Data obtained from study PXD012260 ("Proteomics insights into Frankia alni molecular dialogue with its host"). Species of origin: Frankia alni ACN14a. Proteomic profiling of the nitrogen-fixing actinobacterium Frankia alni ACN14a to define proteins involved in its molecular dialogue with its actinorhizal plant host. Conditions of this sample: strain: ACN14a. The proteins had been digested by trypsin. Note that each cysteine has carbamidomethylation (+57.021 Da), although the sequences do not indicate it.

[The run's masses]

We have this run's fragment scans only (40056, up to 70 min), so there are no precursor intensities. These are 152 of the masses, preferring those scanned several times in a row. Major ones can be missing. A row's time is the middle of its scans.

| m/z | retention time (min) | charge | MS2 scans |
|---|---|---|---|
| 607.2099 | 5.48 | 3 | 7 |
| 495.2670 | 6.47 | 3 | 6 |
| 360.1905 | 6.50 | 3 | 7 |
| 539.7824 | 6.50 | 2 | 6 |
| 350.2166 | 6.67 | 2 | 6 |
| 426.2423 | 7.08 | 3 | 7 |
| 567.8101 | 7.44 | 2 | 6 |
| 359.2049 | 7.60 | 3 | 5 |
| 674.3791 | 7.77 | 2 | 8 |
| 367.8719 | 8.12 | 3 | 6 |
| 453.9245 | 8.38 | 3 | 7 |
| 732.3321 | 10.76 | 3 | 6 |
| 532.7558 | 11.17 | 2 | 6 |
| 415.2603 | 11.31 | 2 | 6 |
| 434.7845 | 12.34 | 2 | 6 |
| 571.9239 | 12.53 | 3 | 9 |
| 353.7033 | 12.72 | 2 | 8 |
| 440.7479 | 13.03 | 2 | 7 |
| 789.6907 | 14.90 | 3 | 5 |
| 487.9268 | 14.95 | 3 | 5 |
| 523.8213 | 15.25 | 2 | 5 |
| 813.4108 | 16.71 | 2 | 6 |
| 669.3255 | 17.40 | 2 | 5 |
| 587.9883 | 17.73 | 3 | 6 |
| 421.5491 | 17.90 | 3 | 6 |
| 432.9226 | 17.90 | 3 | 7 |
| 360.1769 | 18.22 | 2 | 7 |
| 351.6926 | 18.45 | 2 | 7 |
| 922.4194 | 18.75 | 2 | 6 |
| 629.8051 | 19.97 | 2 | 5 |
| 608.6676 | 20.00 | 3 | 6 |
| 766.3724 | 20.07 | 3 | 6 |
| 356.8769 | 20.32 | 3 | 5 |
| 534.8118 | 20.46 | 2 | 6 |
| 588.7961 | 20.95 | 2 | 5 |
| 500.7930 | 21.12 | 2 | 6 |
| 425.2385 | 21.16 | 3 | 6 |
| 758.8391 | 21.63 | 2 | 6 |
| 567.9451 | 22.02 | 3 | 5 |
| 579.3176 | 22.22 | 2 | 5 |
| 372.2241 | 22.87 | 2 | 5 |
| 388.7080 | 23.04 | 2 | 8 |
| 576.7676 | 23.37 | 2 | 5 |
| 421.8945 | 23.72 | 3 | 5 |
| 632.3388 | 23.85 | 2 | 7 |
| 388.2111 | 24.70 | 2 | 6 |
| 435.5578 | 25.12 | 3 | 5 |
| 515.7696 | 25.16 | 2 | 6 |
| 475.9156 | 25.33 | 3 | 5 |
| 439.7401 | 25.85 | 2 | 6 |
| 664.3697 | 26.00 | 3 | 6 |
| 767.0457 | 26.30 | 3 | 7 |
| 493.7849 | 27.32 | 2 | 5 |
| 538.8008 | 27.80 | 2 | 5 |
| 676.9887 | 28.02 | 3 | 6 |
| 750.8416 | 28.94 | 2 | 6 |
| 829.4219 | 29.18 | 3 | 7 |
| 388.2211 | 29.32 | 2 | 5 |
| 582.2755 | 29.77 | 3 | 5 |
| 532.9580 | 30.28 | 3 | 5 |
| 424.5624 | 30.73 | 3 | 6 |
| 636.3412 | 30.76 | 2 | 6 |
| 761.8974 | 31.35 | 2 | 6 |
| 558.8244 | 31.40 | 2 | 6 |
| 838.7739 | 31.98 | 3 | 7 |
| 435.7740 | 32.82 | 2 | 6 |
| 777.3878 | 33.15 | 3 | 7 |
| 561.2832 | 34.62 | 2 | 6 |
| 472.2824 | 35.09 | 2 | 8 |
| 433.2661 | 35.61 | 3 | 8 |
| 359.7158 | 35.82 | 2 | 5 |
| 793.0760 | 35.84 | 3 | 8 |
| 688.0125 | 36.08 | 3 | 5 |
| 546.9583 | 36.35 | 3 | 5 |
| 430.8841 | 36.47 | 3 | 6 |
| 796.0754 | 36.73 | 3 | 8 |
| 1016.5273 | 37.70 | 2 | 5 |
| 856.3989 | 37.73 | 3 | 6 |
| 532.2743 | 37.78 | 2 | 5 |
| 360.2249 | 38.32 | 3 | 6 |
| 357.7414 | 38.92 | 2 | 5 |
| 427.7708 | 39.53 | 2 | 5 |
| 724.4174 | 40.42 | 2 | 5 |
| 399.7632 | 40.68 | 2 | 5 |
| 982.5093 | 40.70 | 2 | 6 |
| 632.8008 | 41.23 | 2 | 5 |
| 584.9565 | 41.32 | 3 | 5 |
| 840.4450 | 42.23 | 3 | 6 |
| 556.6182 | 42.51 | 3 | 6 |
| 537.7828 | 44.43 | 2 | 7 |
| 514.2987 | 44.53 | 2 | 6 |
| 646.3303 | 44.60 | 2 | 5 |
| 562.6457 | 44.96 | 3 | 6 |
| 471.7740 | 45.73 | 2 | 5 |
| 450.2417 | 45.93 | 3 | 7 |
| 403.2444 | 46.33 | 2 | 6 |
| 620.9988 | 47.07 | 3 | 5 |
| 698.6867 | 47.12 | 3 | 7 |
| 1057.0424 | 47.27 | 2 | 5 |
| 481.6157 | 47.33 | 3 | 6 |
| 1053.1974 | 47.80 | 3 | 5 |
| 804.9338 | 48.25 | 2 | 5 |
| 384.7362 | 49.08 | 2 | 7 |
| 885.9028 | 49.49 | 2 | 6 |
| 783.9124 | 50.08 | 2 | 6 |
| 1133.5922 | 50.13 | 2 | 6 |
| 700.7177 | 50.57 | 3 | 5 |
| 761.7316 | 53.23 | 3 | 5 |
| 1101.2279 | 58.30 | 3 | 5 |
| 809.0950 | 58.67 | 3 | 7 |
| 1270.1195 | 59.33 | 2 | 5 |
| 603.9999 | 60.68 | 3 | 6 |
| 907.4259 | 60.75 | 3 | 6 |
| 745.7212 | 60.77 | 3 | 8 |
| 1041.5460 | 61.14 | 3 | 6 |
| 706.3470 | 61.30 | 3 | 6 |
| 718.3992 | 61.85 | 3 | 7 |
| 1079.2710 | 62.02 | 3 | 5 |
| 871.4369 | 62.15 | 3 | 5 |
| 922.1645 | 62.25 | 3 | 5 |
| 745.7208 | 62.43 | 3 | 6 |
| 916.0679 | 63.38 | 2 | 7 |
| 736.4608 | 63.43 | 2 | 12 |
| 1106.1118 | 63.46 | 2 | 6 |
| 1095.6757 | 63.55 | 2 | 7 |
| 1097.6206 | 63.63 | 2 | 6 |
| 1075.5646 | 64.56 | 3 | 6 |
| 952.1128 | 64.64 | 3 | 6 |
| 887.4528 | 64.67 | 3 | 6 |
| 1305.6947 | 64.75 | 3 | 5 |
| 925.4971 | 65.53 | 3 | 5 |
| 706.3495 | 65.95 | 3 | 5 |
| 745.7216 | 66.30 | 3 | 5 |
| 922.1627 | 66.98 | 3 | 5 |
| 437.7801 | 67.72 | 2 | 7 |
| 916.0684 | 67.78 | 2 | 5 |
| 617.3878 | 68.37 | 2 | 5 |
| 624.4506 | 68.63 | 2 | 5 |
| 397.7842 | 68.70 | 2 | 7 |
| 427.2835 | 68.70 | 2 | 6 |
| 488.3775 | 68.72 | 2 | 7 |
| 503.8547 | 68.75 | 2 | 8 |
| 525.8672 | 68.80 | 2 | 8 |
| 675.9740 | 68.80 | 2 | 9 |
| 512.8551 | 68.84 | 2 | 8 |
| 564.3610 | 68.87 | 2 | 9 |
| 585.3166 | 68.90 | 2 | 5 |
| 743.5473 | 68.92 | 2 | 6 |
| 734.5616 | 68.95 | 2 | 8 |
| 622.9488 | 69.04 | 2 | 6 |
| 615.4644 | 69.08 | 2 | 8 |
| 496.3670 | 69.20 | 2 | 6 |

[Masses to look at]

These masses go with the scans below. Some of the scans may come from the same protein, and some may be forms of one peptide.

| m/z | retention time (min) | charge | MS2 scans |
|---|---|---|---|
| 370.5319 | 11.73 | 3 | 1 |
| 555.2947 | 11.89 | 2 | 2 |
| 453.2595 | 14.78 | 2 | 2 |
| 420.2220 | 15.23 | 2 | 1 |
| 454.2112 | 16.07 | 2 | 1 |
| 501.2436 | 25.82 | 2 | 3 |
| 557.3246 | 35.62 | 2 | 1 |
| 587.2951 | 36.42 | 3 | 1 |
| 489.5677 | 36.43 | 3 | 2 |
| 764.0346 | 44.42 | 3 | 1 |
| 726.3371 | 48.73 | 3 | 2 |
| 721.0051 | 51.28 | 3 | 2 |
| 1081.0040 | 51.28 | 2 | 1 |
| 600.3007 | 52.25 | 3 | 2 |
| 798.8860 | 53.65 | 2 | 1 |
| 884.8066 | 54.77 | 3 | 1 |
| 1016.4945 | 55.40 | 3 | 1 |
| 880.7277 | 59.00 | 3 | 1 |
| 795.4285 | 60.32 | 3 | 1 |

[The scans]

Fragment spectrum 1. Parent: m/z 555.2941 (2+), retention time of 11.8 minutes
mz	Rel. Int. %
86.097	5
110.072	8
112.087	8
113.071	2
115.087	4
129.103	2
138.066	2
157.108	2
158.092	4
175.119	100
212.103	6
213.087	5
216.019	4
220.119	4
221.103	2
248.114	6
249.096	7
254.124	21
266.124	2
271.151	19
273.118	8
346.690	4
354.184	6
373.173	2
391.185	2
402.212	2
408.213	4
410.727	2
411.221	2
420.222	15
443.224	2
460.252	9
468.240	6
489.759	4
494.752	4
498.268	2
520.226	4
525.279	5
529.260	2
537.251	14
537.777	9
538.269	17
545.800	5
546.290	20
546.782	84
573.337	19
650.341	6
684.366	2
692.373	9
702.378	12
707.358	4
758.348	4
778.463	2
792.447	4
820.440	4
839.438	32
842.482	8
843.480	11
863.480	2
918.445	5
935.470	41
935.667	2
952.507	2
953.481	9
Potential peptides:
* NRHEIGIDR - very strong, 99%
Protein: Amidohydrolase-related domain-containing protein (FRAAL3131, Q0RL30)
Ions assigned:
  86.097 Imm-L/I
  110.072 Imm-H
  112.087 Imm-R-NH3
  157.108 y1-H2O
  158.092 y1-NH3
  175.119 y1
  254.124 b2-NH3
  271.151 b2
  273.118 y2-NH3
  354.184 b6++
  391.185 b3-NH3
  402.212 b7-NH3++
  408.213 b3
  410.727 b7++
  411.221 y7-H2O++
  420.222 y7++
  443.224 y4-NH3
  460.252 y4
  468.240 b8++
  489.759 y8-NH3++
  498.268 y8++
  520.226 b4-NH3
  537.251 b4
  546.290 precursor-H2O++
  546.782 precursor-NH3++
  573.337 y5
  650.341 b5
  684.366 y6-H2O
  702.378 y6
  707.358 b6
  792.447 a7
  820.440 b7
  839.438 y7
  918.445 b8-NH3
  935.470 b8

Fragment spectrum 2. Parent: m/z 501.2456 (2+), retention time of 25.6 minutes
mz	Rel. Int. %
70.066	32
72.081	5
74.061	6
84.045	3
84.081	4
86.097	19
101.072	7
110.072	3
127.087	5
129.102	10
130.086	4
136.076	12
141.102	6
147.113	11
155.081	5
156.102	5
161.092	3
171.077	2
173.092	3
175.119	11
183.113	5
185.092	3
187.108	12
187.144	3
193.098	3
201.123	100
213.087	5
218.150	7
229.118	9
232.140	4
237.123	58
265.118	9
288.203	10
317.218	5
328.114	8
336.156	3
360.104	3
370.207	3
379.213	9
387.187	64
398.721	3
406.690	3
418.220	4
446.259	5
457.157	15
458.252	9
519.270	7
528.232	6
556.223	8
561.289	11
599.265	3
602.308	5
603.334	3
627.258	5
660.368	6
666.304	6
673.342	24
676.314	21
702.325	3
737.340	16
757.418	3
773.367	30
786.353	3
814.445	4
Potential peptides:
* DIPDDEVAK - strong, 90%
Protein: Amidohydrolase-related domain-containing protein (FRAAL3131, Q0RL30)
Ions assigned:
  70.066 Imm-P
  72.081 Imm-V
  84.045 Imm-E-H2O
  84.081 Imm-K-NH3
  86.097 Imm-L/I
  129.102 y1-H2O
  130.086 y1-NH3
  147.113 y1
  185.092 PD-CO internal
  201.123 a2
  213.087 PD internal
  218.150 y2
  229.118 b2
  317.218 y3
  328.114 PDD internal
  360.104 DDE internal
  387.187 y7++
  446.259 y4
  457.157 PDDE internal
  528.232 a5
  556.223 b5
  561.289 y5
  627.258 PDDEVA internal
  676.314 y6
  773.367 y7

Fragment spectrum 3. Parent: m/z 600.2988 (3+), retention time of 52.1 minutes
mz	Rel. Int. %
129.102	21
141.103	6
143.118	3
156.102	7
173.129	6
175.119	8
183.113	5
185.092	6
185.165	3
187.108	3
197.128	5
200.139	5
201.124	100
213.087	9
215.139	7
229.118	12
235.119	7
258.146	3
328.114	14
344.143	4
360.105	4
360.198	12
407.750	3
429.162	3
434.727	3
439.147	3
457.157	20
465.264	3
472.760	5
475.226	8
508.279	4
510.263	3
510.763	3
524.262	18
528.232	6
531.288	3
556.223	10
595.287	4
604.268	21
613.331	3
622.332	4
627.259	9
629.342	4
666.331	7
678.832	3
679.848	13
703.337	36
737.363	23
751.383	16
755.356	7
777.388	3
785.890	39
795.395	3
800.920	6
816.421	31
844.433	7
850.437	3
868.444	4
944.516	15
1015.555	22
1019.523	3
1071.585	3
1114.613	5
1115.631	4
Relative to scan 2, the neutral mass is about 797.40 Da heavier. Shared peaks include that scan's b2 and b5. Shifted by that mass, divided by the ion's charge: scan 2's y1 to 944.516 (y8 here), y2 to 1015.555 (y9 here), y3 to 1114.613 (y10 here), y7++ to 785.890 (y14++ here).
Potential peptides:
* DIPDDEVAKIVEDNAR - very strong, 99%
Protein: Amidohydrolase-related domain-containing protein (FRAAL3131, Q0RL30)
Ions assigned:
  175.119 y1
  185.092 PD-CO internal
  200.139 AK internal
  201.124 a2
  213.087 PD internal
  229.118 b2
  328.114 PDD internal
  344.143 DEV internal
  360.105 DDE internal
  360.198 y3
  457.157 PDDE internal
  472.760 y8++
  475.226 y4
  508.279 y9++
  524.262 y14+++
  528.232 a5
  556.223 b5
  604.268 y5
  613.331 y11-H2O++
  622.332 y11++
  627.259 PDDEVA internal
  679.848 y12++
  703.337 y6
  737.363 y13++
  785.890 y14++
  816.421 y7
  944.516 y8
  1015.555 y9
  1114.613 y10

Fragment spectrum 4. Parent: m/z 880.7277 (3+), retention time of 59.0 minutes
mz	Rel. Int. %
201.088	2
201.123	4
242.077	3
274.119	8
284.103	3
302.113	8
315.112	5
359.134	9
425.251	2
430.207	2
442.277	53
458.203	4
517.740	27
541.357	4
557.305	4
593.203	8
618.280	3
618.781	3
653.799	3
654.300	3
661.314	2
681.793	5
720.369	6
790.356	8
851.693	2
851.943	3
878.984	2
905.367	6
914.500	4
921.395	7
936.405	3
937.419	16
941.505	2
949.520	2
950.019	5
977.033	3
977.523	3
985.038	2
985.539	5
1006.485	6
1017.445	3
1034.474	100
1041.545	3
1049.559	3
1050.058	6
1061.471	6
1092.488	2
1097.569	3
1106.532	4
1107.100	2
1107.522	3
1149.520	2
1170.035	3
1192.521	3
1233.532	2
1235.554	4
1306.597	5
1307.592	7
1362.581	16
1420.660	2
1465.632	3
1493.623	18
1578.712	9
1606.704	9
Potential peptides:
* DWGVDPMRFEEMIPGCYDPVAR - very strong, 99%
Protein: Amidohydrolase-related domain-containing protein (FRAAL3131, Q0RL30)
Ions assigned:
  274.119 a2
  284.103 b2-H2O
  302.113 b2
  315.112 PGC internal
  359.134 b3
  425.251 y4-NH3
  430.207 a4
  442.277 y4
  458.203 b4
  517.740 y9++
  557.305 y5
  593.203 PGCYD internal
  661.314 PMRFE internal
  681.793 b11++
  720.369 y6
  790.356 PMRFEE internal
  937.419 y8
  1017.445 y9-NH3
  1034.474 y9
  1170.035 y20++
  1233.532 b10
  1362.581 b11
  1465.632 a12
  1493.623 b12
  1578.712 a13
  1606.704 b13

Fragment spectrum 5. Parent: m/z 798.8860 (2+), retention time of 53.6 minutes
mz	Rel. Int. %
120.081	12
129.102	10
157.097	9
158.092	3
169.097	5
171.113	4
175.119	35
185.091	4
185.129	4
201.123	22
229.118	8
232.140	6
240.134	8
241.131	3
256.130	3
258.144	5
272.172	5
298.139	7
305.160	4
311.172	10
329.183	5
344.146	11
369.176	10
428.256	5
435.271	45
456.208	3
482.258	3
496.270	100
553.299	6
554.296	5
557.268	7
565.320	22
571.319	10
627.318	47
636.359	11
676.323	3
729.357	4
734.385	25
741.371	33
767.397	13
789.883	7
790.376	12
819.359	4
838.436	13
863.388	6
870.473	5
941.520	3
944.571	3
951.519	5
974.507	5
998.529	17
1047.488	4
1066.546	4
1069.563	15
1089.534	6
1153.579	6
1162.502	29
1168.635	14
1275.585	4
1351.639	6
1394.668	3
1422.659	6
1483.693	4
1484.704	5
Potential peptides:
* DIDFDTRPSDLFR - very strong, 99%
Protein: Amidohydrolase-related domain-containing protein (FRAAL3131, Q0RL30)
Ions assigned:
  120.081 Imm-F
  157.097 PS-CO internal
  158.092 y1-NH3
  175.119 y1
  185.091 PS internal
  201.123 a2
  229.118 b2
  305.160 y2-NH3
  344.146 b3
  435.271 y3
  496.270 y8++
  627.318 y10++
  676.323 y11-NH3++
  734.385 y6
  741.371 y12++
  789.883 precursor-H2O++
  790.376 precursor-NH3++
  863.388 b7
  974.507 y8-NH3
  1089.534 y9-NH3
  1162.502 b10
  1275.585 b11
  1351.639 y11-NH3
  1394.668 a12
  1422.659 b12
Probably co-isolated: GLSAVVAGAEGLPLADR, charge 2, m/z 798.44; its peaks: b2 171.113, b3 258.144, b4 329.183, y5 571.319, y8 870.473, y10 998.529, y11 1069.563, y12 1168.635

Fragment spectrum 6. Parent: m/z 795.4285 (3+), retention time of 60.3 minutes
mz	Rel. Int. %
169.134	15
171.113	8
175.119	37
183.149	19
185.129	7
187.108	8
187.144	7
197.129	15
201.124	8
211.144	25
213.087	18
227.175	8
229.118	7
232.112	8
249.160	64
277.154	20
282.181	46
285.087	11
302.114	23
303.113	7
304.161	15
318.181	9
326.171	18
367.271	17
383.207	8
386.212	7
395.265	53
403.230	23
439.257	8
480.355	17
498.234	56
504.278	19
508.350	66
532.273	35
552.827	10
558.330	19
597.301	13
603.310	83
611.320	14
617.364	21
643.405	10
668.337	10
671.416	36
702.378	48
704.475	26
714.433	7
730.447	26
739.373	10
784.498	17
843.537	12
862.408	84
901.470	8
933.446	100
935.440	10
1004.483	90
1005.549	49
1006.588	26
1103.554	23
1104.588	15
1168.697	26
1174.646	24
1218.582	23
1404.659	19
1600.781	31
Potential peptides:
* YIPLALLPVWDVAACVAEVER - very strong, 99%
Protein: Amidohydrolase-related domain-containing protein (FRAAL3131, Q0RL30)
Ions assigned:
  169.134 PV-CO internal
  171.113 VA internal
  175.119 y1
  183.149 IP-CO internal
  185.129 LA internal
  197.129 PV internal
  201.124 EV-CO internal
  211.144 IP internal
  227.175 LL internal
  229.118 EV internal
  249.160 a2
  277.154 b2
  282.181 PLA internal
  302.114 WD internal
  303.113 AAC internal
  304.161 y2
  383.207 PVW internal
  395.265 IPLA internal
  403.230 y3
  498.234 PVWD internal
  508.350 PLALL internal
  532.273 y4
  558.330 b5
  597.301 PVWDV internal
  603.310 y5
  668.337 PVWDVA internal
  671.416 b6
  702.378 y6
  784.498 b7
  862.408 y7
  933.446 y8
  1004.483 y9
  1103.554 y10
  1218.582 y11
  1404.659 y12
  1600.781 y14

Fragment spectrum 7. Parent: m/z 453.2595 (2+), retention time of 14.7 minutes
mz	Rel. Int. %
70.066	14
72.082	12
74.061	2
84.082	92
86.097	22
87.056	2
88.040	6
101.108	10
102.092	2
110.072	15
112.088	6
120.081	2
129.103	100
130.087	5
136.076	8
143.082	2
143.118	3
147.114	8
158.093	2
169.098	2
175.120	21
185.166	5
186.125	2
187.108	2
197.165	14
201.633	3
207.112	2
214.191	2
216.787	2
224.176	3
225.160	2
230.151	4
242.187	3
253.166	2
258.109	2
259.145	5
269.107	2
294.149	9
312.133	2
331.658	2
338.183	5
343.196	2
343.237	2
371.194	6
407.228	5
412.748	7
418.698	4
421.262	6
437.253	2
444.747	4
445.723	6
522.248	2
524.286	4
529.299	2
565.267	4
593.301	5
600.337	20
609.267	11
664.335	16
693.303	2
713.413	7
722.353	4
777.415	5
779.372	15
Potential peptides:
* KIAADLM[Oxidation]K - very strong, 99%
Protein: Amidohydrolase-related domain-containing protein (FRAAL3131, Q0RL30)
Ions assigned:
  84.082 Imm-K-NH3
  86.097 Imm-L/I
  88.040 Imm-D
  101.108 a1
  129.103 y1-H2O
  130.087 y1-NH3
  147.114 y1
  214.191 a2
  224.176 b2-H2O
  225.160 b2-NH3
  230.151 y2-CH4SO
  242.187 b2
  294.149 y2
  343.237 y3-CH4SO
  407.228 y3
  421.262 precursor-CH4SO++
  444.747 precursor-NH3++
  529.299 y5-CH4SO
  593.301 y5
  600.337 y6-CH4SO
  664.335 y6
  777.415 y7

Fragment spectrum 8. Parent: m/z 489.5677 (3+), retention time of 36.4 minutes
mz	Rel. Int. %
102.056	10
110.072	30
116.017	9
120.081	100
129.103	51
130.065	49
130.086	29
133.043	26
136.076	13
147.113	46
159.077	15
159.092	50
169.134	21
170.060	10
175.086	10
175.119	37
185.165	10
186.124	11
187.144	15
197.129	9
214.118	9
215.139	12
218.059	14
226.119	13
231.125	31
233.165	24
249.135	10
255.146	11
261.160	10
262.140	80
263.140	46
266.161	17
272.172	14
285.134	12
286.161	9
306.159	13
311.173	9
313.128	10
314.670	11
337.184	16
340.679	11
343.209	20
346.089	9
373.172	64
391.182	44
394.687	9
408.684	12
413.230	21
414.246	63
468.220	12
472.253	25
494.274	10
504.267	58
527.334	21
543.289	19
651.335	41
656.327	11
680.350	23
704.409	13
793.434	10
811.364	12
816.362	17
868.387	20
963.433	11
Potential peptides:
* KHFWGCFIEDK - very strong, 99%
Protein: Amidohydrolase-related domain-containing protein (FRAAL3131, Q0RL30)
Ions assigned:
  102.056 Imm-E
  110.072 Imm-H
  120.081 Imm-F
  129.103 y1-H2O
  130.086 y1-NH3
  133.043 Imm-C(cam)
  147.113 y1
  159.092 Imm-W
  218.059 GC internal
  233.165 FI-CO internal
  249.135 b2-NH3
  261.160 FI internal
  262.140 y2
  266.161 b2
  285.134 HF internal
  373.172 y3-H2O
  391.182 y3
  408.684 b6++
  413.230 b3
  504.267 y4
  651.335 y5
  656.327 b5
  811.364 y6
  816.362 b6
  868.387 y7
  963.433 b7
Probably co-isolated: LTDDDLLHAPAER, charge 3, m/z 489.25; its peaks: y1 175.119, b2 215.139, y4 472.253, y5 543.289, y6 680.350, y7 793.434

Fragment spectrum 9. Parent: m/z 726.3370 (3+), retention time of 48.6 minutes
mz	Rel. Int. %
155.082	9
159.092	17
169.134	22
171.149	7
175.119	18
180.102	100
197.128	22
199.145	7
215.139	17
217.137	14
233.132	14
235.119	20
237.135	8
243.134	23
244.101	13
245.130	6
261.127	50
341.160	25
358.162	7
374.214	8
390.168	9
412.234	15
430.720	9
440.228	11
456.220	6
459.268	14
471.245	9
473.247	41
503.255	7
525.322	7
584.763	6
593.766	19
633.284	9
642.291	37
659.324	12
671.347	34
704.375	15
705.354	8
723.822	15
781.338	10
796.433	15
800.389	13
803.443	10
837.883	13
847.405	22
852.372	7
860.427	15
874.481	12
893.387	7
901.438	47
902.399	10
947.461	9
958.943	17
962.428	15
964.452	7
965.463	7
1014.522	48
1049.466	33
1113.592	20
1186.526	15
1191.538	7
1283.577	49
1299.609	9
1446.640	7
Potential peptides:
* IM[Oxidation]LEIDYPHSDSTWPNSR - very strong, 99%
Protein: Amidohydrolase-related domain-containing protein (FRAAL3131, Q0RL30)
Ions assigned:
  159.092 Imm-W
  175.119 y1
  197.128 b2-CH4SO
  215.139 LE-CO internal
  233.132 a2
  235.119 PH internal
  243.134 LE internal
  261.127 b2
  358.162 EID internal
  374.214 b3
  390.168 M[Oxidation]LE internal
  456.220 y4-NH3
  471.245 LEID internal
  473.247 y4
  503.255 b4
  584.763 y10-H2O++
  593.766 y10++
  633.284 y11-H2O++
  642.291 y11++
  659.324 y5
  723.822 y12++
  781.338 y13++
  837.883 y14++
  847.405 y7
  893.387 y15-H2O++
  902.399 y15++
  958.943 y16++
  962.428 y8
  1049.466 y9
  1186.526 y10
  1283.577 y11
  1446.640 y12
Probably co-isolated: VHPDAALVALDESPAM[Oxidation]LDAAR, charge 3, m/z 726.70; its peaks: b2 237.135, b7 704.375, b8 803.443, y8 860.427, b9 874.481, y9 947.461, y11 1191.538

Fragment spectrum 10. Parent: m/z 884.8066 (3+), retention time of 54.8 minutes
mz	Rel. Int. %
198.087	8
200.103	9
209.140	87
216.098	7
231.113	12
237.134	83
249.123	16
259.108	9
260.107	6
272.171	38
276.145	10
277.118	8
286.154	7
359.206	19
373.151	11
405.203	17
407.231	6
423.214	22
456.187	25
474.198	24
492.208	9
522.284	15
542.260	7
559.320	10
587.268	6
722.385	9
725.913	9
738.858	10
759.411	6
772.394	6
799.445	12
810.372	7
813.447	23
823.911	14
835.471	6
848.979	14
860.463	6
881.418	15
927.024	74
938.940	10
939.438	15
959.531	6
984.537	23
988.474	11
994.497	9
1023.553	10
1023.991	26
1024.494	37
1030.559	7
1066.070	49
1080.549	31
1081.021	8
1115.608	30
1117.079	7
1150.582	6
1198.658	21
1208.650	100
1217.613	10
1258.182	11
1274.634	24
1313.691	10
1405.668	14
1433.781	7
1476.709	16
Potential peptides:
* HVWVYDGVVFPTIGLNAVAGREPR - strong, 90%
Protein: Amidohydrolase-related domain-containing protein (FRAAL3131, Q0RL30)
Ions assigned:
  209.140 a2
  237.134 b2
  272.171 y2
  286.154 VW internal
  405.203 b3-H2O
  423.214 b3
  522.284 b4
  725.913 y14++
  799.445 y15++
  848.979 y16++
  927.024 y18++
  984.537 b18++
  1066.070 y20++
  1115.608 y21++
  1208.650 y22++
  1258.182 y23++
  1433.781 y14-NH3
Probably co-isolated: VVTGVDPAAVTPLTWSR, charge 2, m/z 884.98; its peaks: y6 759.411, y7 860.463, y8 959.531, y11 1198.658, y12 1313.691

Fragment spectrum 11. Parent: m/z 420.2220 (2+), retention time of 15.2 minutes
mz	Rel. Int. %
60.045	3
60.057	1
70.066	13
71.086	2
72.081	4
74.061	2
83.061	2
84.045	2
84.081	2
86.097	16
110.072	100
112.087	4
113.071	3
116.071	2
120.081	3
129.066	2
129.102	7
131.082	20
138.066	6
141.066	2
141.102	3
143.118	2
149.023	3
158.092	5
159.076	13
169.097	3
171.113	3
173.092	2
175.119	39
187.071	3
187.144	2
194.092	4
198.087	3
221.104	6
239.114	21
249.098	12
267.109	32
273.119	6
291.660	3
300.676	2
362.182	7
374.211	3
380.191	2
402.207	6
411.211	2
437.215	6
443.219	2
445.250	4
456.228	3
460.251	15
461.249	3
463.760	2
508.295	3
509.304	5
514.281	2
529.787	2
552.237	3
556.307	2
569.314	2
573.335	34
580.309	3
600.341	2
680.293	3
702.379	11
Compared with scan 1, the neutral mass is about 270.14 Da lighter. The peaks in common include that scan's y1, y4, y5 and y6. Moved by the same mass: that scan's b4 to 267.109 (b2 here), b5 to 380.191 (b3 here), b6 to 437.215 (b4 here).
Potential peptides:
* HEIGIDR - very strong, 99%
Protein: Amidohydrolase-related domain-containing protein (FRAAL3131, Q0RL30)
Ions assigned:
  84.045 Imm-E-H2O
  86.097 Imm-L/I
  110.072 Imm-H
  112.087 Imm-R-NH3
  143.118 IG-CO internal
  158.092 y1-NH3
  171.113 IG internal
  175.119 y1
  239.114 a2
  249.098 b2-H2O
  267.109 b2
  273.119 y2-NH3
  362.182 b3-H2O
  380.191 b3
  437.215 b4
  460.251 y4
  556.307 y5-NH3
  573.335 y5
  702.379 y6

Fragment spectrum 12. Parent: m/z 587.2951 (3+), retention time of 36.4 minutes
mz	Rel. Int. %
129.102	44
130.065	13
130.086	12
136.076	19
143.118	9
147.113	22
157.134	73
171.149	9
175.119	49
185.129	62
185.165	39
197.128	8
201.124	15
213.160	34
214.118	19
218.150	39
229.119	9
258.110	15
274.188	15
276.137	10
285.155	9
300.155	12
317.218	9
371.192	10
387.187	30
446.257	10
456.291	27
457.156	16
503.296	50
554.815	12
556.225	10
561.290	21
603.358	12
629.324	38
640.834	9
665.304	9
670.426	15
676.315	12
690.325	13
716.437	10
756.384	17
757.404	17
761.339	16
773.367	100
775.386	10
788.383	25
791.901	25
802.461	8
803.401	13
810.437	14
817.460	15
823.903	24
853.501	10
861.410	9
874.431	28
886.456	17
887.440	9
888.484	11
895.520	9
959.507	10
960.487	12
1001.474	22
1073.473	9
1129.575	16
Compared with scan 2, the neutral mass is about 758.39 Da heavier. The peaks in common include that scan's y1, y2, y3, y4, y5, y6, y7 and y7++.
Potential peptides:
* IAADLM[Oxidation]KDIPDDEVAK - very strong, 99%
Protein: Amidohydrolase-related domain-containing protein (FRAAL3131, Q0RL30)
Ions assigned:
  129.102 y1-H2O
  130.086 y1-NH3
  147.113 y1
  157.134 a2
  185.129 b2
  201.124 y2-NH3
  218.150 y2
  229.119 DL internal
  258.110 AAD internal
  276.137 M[Oxidation]K internal
  300.155 ADL internal
  317.218 y3
  371.192 b4
  387.187 y7++
  446.257 y4
  457.156 PDDE internal
  556.225 PDDEV internal
  561.290 y5
  676.315 y6
  756.384 y14-CH4SO++
  773.367 y7
  788.383 y14++
  791.901 y15-CH4SO++
  810.437 b8-CH4SO
  823.903 y15++
  874.431 b8
  886.456 y8
  1001.474 y9
  1129.575 y10

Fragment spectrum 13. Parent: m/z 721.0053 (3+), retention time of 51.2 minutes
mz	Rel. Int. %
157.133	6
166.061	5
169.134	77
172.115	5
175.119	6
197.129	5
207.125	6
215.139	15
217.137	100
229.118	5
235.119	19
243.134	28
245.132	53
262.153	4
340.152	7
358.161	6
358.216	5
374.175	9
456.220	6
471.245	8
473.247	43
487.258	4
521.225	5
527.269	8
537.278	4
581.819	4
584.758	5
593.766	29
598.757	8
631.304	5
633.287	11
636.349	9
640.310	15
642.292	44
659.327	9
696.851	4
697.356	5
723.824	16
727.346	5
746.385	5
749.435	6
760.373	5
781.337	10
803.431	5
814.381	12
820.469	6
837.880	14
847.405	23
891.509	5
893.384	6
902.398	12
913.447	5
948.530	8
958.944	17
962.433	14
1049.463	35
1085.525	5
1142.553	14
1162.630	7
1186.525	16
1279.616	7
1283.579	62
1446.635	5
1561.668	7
Relative to scan 9, the neutral mass is about 16.00 Da lighter. Recurring here: that scan's y11, y11++, y12, y12++, y13++, y14++, y15++ and y16++. Moved by the same mass: scan 9's b2 to 245.132, b3 to 358.216, b4 to 487.258.
Potential peptides:
* IMLEIDYPHSDSTWPNSR - very strong, 99%
Protein: Amidohydrolase-related domain-containing protein (FRAAL3131, Q0RL30)
Ions assigned:
  175.119 y1
  207.125 PH-CO internal
  215.139 LE-CO internal
  217.137 a2
  229.118 ID internal
  235.119 PH internal
  243.134 LE internal
  245.132 b2
  262.153 y2
  340.152 EID-H2O internal
  358.161 EID internal
  358.216 b3
  374.175 MLE internal
  456.220 y4-NH3
  471.245 LEID internal
  473.247 y4
  487.258 b4
  521.225 EIDY internal
  584.758 y10-H2O++
  593.766 y10++
  633.287 y11-H2O++
  642.292 y11++
  659.327 y5
  697.356 b6-H2O
  723.824 y12++
  760.373 y6
  781.337 y13++
  837.880 y14++
  847.405 y7
  902.398 y15++
  958.944 y16++
  962.433 y8
  1049.463 y9
  1186.525 y10
  1283.579 y11
  1446.635 y12
  1561.668 y13

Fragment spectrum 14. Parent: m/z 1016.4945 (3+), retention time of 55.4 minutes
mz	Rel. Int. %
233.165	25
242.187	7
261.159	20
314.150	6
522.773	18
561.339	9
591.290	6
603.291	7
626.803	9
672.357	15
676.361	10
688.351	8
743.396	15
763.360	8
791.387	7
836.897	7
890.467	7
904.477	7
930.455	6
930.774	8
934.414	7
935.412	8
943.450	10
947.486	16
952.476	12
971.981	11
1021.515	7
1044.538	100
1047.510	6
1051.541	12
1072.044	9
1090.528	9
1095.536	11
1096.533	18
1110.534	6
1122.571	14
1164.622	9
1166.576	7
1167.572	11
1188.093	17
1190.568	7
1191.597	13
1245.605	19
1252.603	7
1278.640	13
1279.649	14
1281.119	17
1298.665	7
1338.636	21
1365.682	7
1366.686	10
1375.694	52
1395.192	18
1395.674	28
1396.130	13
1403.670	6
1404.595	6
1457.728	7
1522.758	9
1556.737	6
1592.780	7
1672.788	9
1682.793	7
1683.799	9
Potential peptides:
* LKDMDVDGVHAALCFPSFPGFAGGVFHR - very strong, 99%
Protein: Amidohydrolase-related domain-containing protein (FRAAL3131, Q0RL30)
Ions assigned:
  242.187 b2
  522.773 y10++
  591.290 b11++
  626.803 b12++
  672.357 y6
  688.351 y13++
  743.396 y7
  763.360 b14++
  836.897 b15++
  890.467 y8
  930.455 y9-NH3
  947.486 y9
  1044.538 y10
  1110.534 b10
  1191.597 y11
  1252.603 b12
  1278.640 y12
  1279.649 y12 M+1
  1365.682 b13
  1366.686 b13 M+1
  1375.694 y13
  1522.758 y14
  1672.788 b15
  1682.793 y15
  1683.799 y15 M+1

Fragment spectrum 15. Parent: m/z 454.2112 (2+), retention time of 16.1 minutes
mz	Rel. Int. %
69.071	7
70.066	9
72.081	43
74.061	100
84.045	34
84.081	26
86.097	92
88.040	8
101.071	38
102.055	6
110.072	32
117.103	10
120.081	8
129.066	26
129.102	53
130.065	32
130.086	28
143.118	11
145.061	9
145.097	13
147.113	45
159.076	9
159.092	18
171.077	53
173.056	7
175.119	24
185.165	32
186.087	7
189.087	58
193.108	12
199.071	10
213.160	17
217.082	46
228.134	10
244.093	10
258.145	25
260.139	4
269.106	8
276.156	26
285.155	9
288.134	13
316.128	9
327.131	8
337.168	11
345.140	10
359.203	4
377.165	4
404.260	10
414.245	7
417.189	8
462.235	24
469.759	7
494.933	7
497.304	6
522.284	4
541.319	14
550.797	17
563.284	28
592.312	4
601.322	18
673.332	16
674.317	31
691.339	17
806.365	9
Potential peptides:
* TDQTWEK - very strong, 99%
Protein: Amidohydrolase-related domain-containing protein (FRAAL3131, Q0RL30)
Ions assigned:
  74.061 a1
  84.045 Imm-E-H2O
  84.081 Imm-K-NH3
  88.040 Imm-D
  101.071 Imm-Q
  102.055 Imm-E
  129.102 y1-H2O
  130.086 y1-NH3
  147.113 y1
  159.092 Imm-W
  189.087 a2
  199.071 b2-H2O
  217.082 b2
  258.145 y2-H2O
  276.156 y2
  327.131 b3-H2O
  337.168 y5-H2O++
  345.140 b3
  462.235 y3
  563.284 y4
  673.332 y5-H2O
  674.317 y5-NH3
  691.339 y5
  806.365 y6

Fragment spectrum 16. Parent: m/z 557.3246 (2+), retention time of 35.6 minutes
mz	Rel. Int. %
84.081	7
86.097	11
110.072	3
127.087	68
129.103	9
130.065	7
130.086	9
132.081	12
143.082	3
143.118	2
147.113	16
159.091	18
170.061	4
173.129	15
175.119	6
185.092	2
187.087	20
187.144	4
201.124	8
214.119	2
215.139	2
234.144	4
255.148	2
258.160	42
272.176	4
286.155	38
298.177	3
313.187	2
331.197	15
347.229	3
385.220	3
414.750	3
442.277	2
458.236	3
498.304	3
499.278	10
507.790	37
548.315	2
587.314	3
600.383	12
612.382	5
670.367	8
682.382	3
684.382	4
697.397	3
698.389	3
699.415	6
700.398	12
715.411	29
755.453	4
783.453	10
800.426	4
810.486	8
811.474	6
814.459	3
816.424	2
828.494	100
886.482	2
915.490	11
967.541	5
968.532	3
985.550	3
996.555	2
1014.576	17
Potential peptides:
* VWLDRLPSK - very strong, 99%
Protein: Amidohydrolase-related domain-containing protein (FRAAL3131, Q0RL30)
Ions assigned:
  84.081 Imm-K-NH3
  86.097 Imm-L/I
  129.103 y1-H2O
  130.086 y1-NH3
  147.113 y1
  159.091 Imm-W
  185.092 PS internal
  234.144 y2
  258.160 a2
  286.155 b2
  298.177 LPS internal
  313.187 y3-H2O
  331.197 y3
  385.220 LDR internal
  414.750 y7++
  498.304 LDRL internal
  499.278 y8-NH3++
  507.790 y8++
  548.315 precursor-H2O++
  600.383 y5
  670.367 b5
  697.397 y6-H2O
  698.389 y6-NH3
  715.411 y6
  755.453 a6
  783.453 b6
  810.486 y7-H2O
  811.474 y7-NH3
  828.494 y7
  967.541 b8
  996.555 y8-H2O
  1014.576 y8

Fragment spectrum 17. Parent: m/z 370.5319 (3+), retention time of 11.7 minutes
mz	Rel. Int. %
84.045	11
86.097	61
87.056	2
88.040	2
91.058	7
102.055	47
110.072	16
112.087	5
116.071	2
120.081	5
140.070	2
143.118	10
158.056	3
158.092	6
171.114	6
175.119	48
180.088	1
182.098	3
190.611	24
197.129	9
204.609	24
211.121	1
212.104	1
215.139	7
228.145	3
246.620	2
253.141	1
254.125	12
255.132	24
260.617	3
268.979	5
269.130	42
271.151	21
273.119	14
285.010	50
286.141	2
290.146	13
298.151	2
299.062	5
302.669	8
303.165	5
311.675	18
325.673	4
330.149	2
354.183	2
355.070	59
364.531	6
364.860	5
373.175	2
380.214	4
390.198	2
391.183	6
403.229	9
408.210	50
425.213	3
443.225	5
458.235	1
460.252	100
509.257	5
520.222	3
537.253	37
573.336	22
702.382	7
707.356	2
Same neutral mass as scan 1, at another charge and at about the same time. Shared peaks include scan 1's b3, b4, b6, b6++, y1, y4, y5 and y6.
Potential peptides:
* NRHEIGIDR - very strong, 99%
Protein: Amidohydrolase-related domain-containing protein (FRAAL3131, Q0RL30)
Ions assigned:
  84.045 Imm-E-H2O
  86.097 Imm-L/I
  87.056 a1
  88.040 Imm-D
  102.055 Imm-E
  110.072 Imm-H
  112.087 Imm-R-NH3
  143.118 IG-CO internal
  158.092 y1-NH3
  171.114 IG internal
  175.119 y1
  204.609 b3++
  253.141 b2-H2O
  254.125 b2-NH3
  260.617 b4-NH3++
  269.130 b4++
  271.151 b2
  273.119 y2-NH3
  286.141 GID internal
  290.146 y2
  325.673 b5++
  354.183 b6++
  364.531 precursor-H2O+++
  364.860 precursor-NH3+++
  380.214 a3
  390.198 b3-H2O
  391.183 b3-NH3
  403.229 y3
  408.210 b3
  443.225 y4-NH3
  460.252 y4
  509.257 a4
  520.222 b4-NH3
  537.253 b4
  573.336 y5
  702.382 y6
  707.356 b6

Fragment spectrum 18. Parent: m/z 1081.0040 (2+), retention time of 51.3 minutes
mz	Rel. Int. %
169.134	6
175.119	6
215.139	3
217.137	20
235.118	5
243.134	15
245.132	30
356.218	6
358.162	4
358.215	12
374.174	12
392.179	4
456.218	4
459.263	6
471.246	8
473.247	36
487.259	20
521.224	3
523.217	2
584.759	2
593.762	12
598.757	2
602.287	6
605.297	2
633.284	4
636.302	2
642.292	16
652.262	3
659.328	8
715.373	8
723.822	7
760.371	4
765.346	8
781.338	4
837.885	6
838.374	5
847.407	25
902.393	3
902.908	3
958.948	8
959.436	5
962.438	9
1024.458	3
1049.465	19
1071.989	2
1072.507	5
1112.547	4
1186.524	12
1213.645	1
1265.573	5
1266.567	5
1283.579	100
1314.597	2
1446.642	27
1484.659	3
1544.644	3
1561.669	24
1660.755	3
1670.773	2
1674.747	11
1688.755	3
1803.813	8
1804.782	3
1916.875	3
The same neutral mass as scan 13, at another charge and at about the same time. The peaks in common include scan 13's y11++, y12, y12++, y13, y13++, y14++, y15++ and y16++.
Potential peptides:
* IMLEIDYPHSDSTWPNSR - very strong, 99%
Protein: Amidohydrolase-related domain-containing protein (FRAAL3131, Q0RL30)
Ions assigned:
  175.119 y1
  215.139 LE-CO internal
  217.137 a2
  235.118 PH internal
  243.134 LE internal
  245.132 b2
  356.218 LEI internal
  358.162 EID internal
  358.215 b3
  374.174 MLE internal
  392.179 IDY internal
  456.218 y4-NH3
  459.263 a4
  471.246 LEID internal
  473.247 y4
  487.259 b4
  521.224 EIDY internal
  584.759 y10-H2O++
  593.762 y10++
  633.284 y11-H2O++
  642.292 y11++
  659.328 y5
  715.373 b6
  723.822 y12++
  760.371 y6
  781.338 y13++
  837.885 y14++
  847.407 y7
  902.393 y15++
  958.948 y16++
  962.438 y8
  1024.458 y17++
  1049.465 y9
  1071.989 precursor-H2O++
  1072.507 precursor-NH3++
  1112.547 b9
  1186.524 y10
  1265.573 y11-H2O
  1266.567 y11-NH3
  1283.579 y11
  1314.597 b11
  1446.642 y12
  1484.659 b13-H2O
  1544.644 y13-NH3
  1561.669 y13
  1670.773 b14-H2O
  1674.747 y14
  1688.755 b14
  1803.813 y15
  1916.875 y16

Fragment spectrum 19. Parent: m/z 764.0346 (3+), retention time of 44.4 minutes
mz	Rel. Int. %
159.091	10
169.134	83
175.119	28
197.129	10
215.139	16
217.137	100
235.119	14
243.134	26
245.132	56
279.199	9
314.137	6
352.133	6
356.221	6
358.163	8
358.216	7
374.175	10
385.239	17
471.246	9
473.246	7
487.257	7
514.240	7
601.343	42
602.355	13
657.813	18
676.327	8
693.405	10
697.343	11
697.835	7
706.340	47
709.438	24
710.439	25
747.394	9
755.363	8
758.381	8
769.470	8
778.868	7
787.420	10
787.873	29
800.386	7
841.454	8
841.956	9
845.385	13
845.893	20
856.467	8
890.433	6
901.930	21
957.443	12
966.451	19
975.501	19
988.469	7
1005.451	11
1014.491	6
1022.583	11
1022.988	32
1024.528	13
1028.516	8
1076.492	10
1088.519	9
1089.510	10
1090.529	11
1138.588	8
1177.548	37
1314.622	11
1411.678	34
Potential peptides:
* IMLEIDYPHSDSTWPNSRK with an M+1 precursor - very strong, 99%
Protein: Amidohydrolase-related domain-containing protein (FRAAL3131, Q0RL30)
Ions assigned:
  159.091 Imm-W
  215.139 LE-CO internal
  217.137 a2
  235.119 PH internal
  243.134 LE internal
  245.132 b2
  356.221 LEI internal
  358.163 EID internal
  358.216 b3
  374.175 MLE internal
  471.246 LEID internal
  487.257 b4
  601.343 y5
  657.813 b11++
  697.343 y12-H2O++
  697.835 y12-NH3++
  706.340 y12++
  778.868 y13-H2O++
  787.420 y6
  787.873 y13++
  845.385 y14++
  845.893 y14++ M+1
  901.930 y15++
  957.443 y16-H2O++
  966.451 y16++
  975.501 b8
  1014.491 y17-NH3++
  1022.988 y17++
  1088.519 y18++
  1090.529 y9
  1177.548 y10
  1314.622 b11
  1411.678 y12

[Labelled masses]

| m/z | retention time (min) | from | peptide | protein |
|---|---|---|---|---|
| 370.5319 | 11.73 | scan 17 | NRHEIGIDR | Amidohydrolase-related domain-containing protein (Q0RL30) |
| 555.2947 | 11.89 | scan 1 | NRHEIGIDR | Amidohydrolase-related domain-containing protein (Q0RL30) |
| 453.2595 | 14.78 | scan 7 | KIAADLM[Oxidation]K | Amidohydrolase-related domain-containing protein (Q0RL30) |
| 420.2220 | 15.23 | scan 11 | HEIGIDR | Amidohydrolase-related domain-containing protein (Q0RL30) |
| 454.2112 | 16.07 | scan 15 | TDQTWEK | Amidohydrolase-related domain-containing protein (Q0RL30) |
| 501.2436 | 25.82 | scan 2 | DIPDDEVAK | Amidohydrolase-related domain-containing protein (Q0RL30) |
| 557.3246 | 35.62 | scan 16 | VWLDRLPSK | Amidohydrolase-related domain-containing protein (Q0RL30) |
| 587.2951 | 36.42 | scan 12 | IAADLM[Oxidation]KDIPDDEVAK | Amidohydrolase-related domain-containing protein (Q0RL30) |
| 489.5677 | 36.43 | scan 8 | KHFWGCFIEDK | Amidohydrolase-related domain-containing protein (Q0RL30) |
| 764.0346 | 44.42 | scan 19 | IMLEIDYPHSDSTWPNSRK with an M+1 precursor | Amidohydrolase-related domain-containing protein (Q0RL30) |
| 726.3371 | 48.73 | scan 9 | IM[Oxidation]LEIDYPHSDSTWPNSR | Amidohydrolase-related domain-containing protein (Q0RL30) |
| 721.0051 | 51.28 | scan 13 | IMLEIDYPHSDSTWPNSR | Amidohydrolase-related domain-containing protein (Q0RL30) |
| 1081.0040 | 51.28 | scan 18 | IMLEIDYPHSDSTWPNSR | Amidohydrolase-related domain-containing protein (Q0RL30) |
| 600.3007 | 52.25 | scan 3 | DIPDDEVAKIVEDNAR | Amidohydrolase-related domain-containing protein (Q0RL30) |
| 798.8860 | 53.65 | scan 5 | DIDFDTRPSDLFR | Amidohydrolase-related domain-containing protein (Q0RL30) |
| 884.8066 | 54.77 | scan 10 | HVWVYDGVVFPTIGLNAVAGREPR | Amidohydrolase-related domain-containing protein (Q0RL30) |
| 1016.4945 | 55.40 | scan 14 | LKDMDVDGVHAALCFPSFPGFAGGVFHR | Amidohydrolase-related domain-containing protein (Q0RL30) |
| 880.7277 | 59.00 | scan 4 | DWGVDPMRFEEMIPGCYDPVAR | Amidohydrolase-related domain-containing protein (Q0RL30) |
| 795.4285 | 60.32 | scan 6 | YIPLALLPVWDVAACVAEVER | Amidohydrolase-related domain-containing protein (Q0RL30) |

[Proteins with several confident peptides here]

- Scans 1, 2, 3, 4, 5, 6, 7, 8, 9, 10, 11, 12, 13, 14, 15, 16, 17, 18 and 19: 16 peptides of Amidohydrolase-related domain-containing protein (FRAAL3131, Q0RL30). These scans cover residues 6-14, 29-102, 132-152, 275-281, 288-311 and 316-366 of its 374 residues.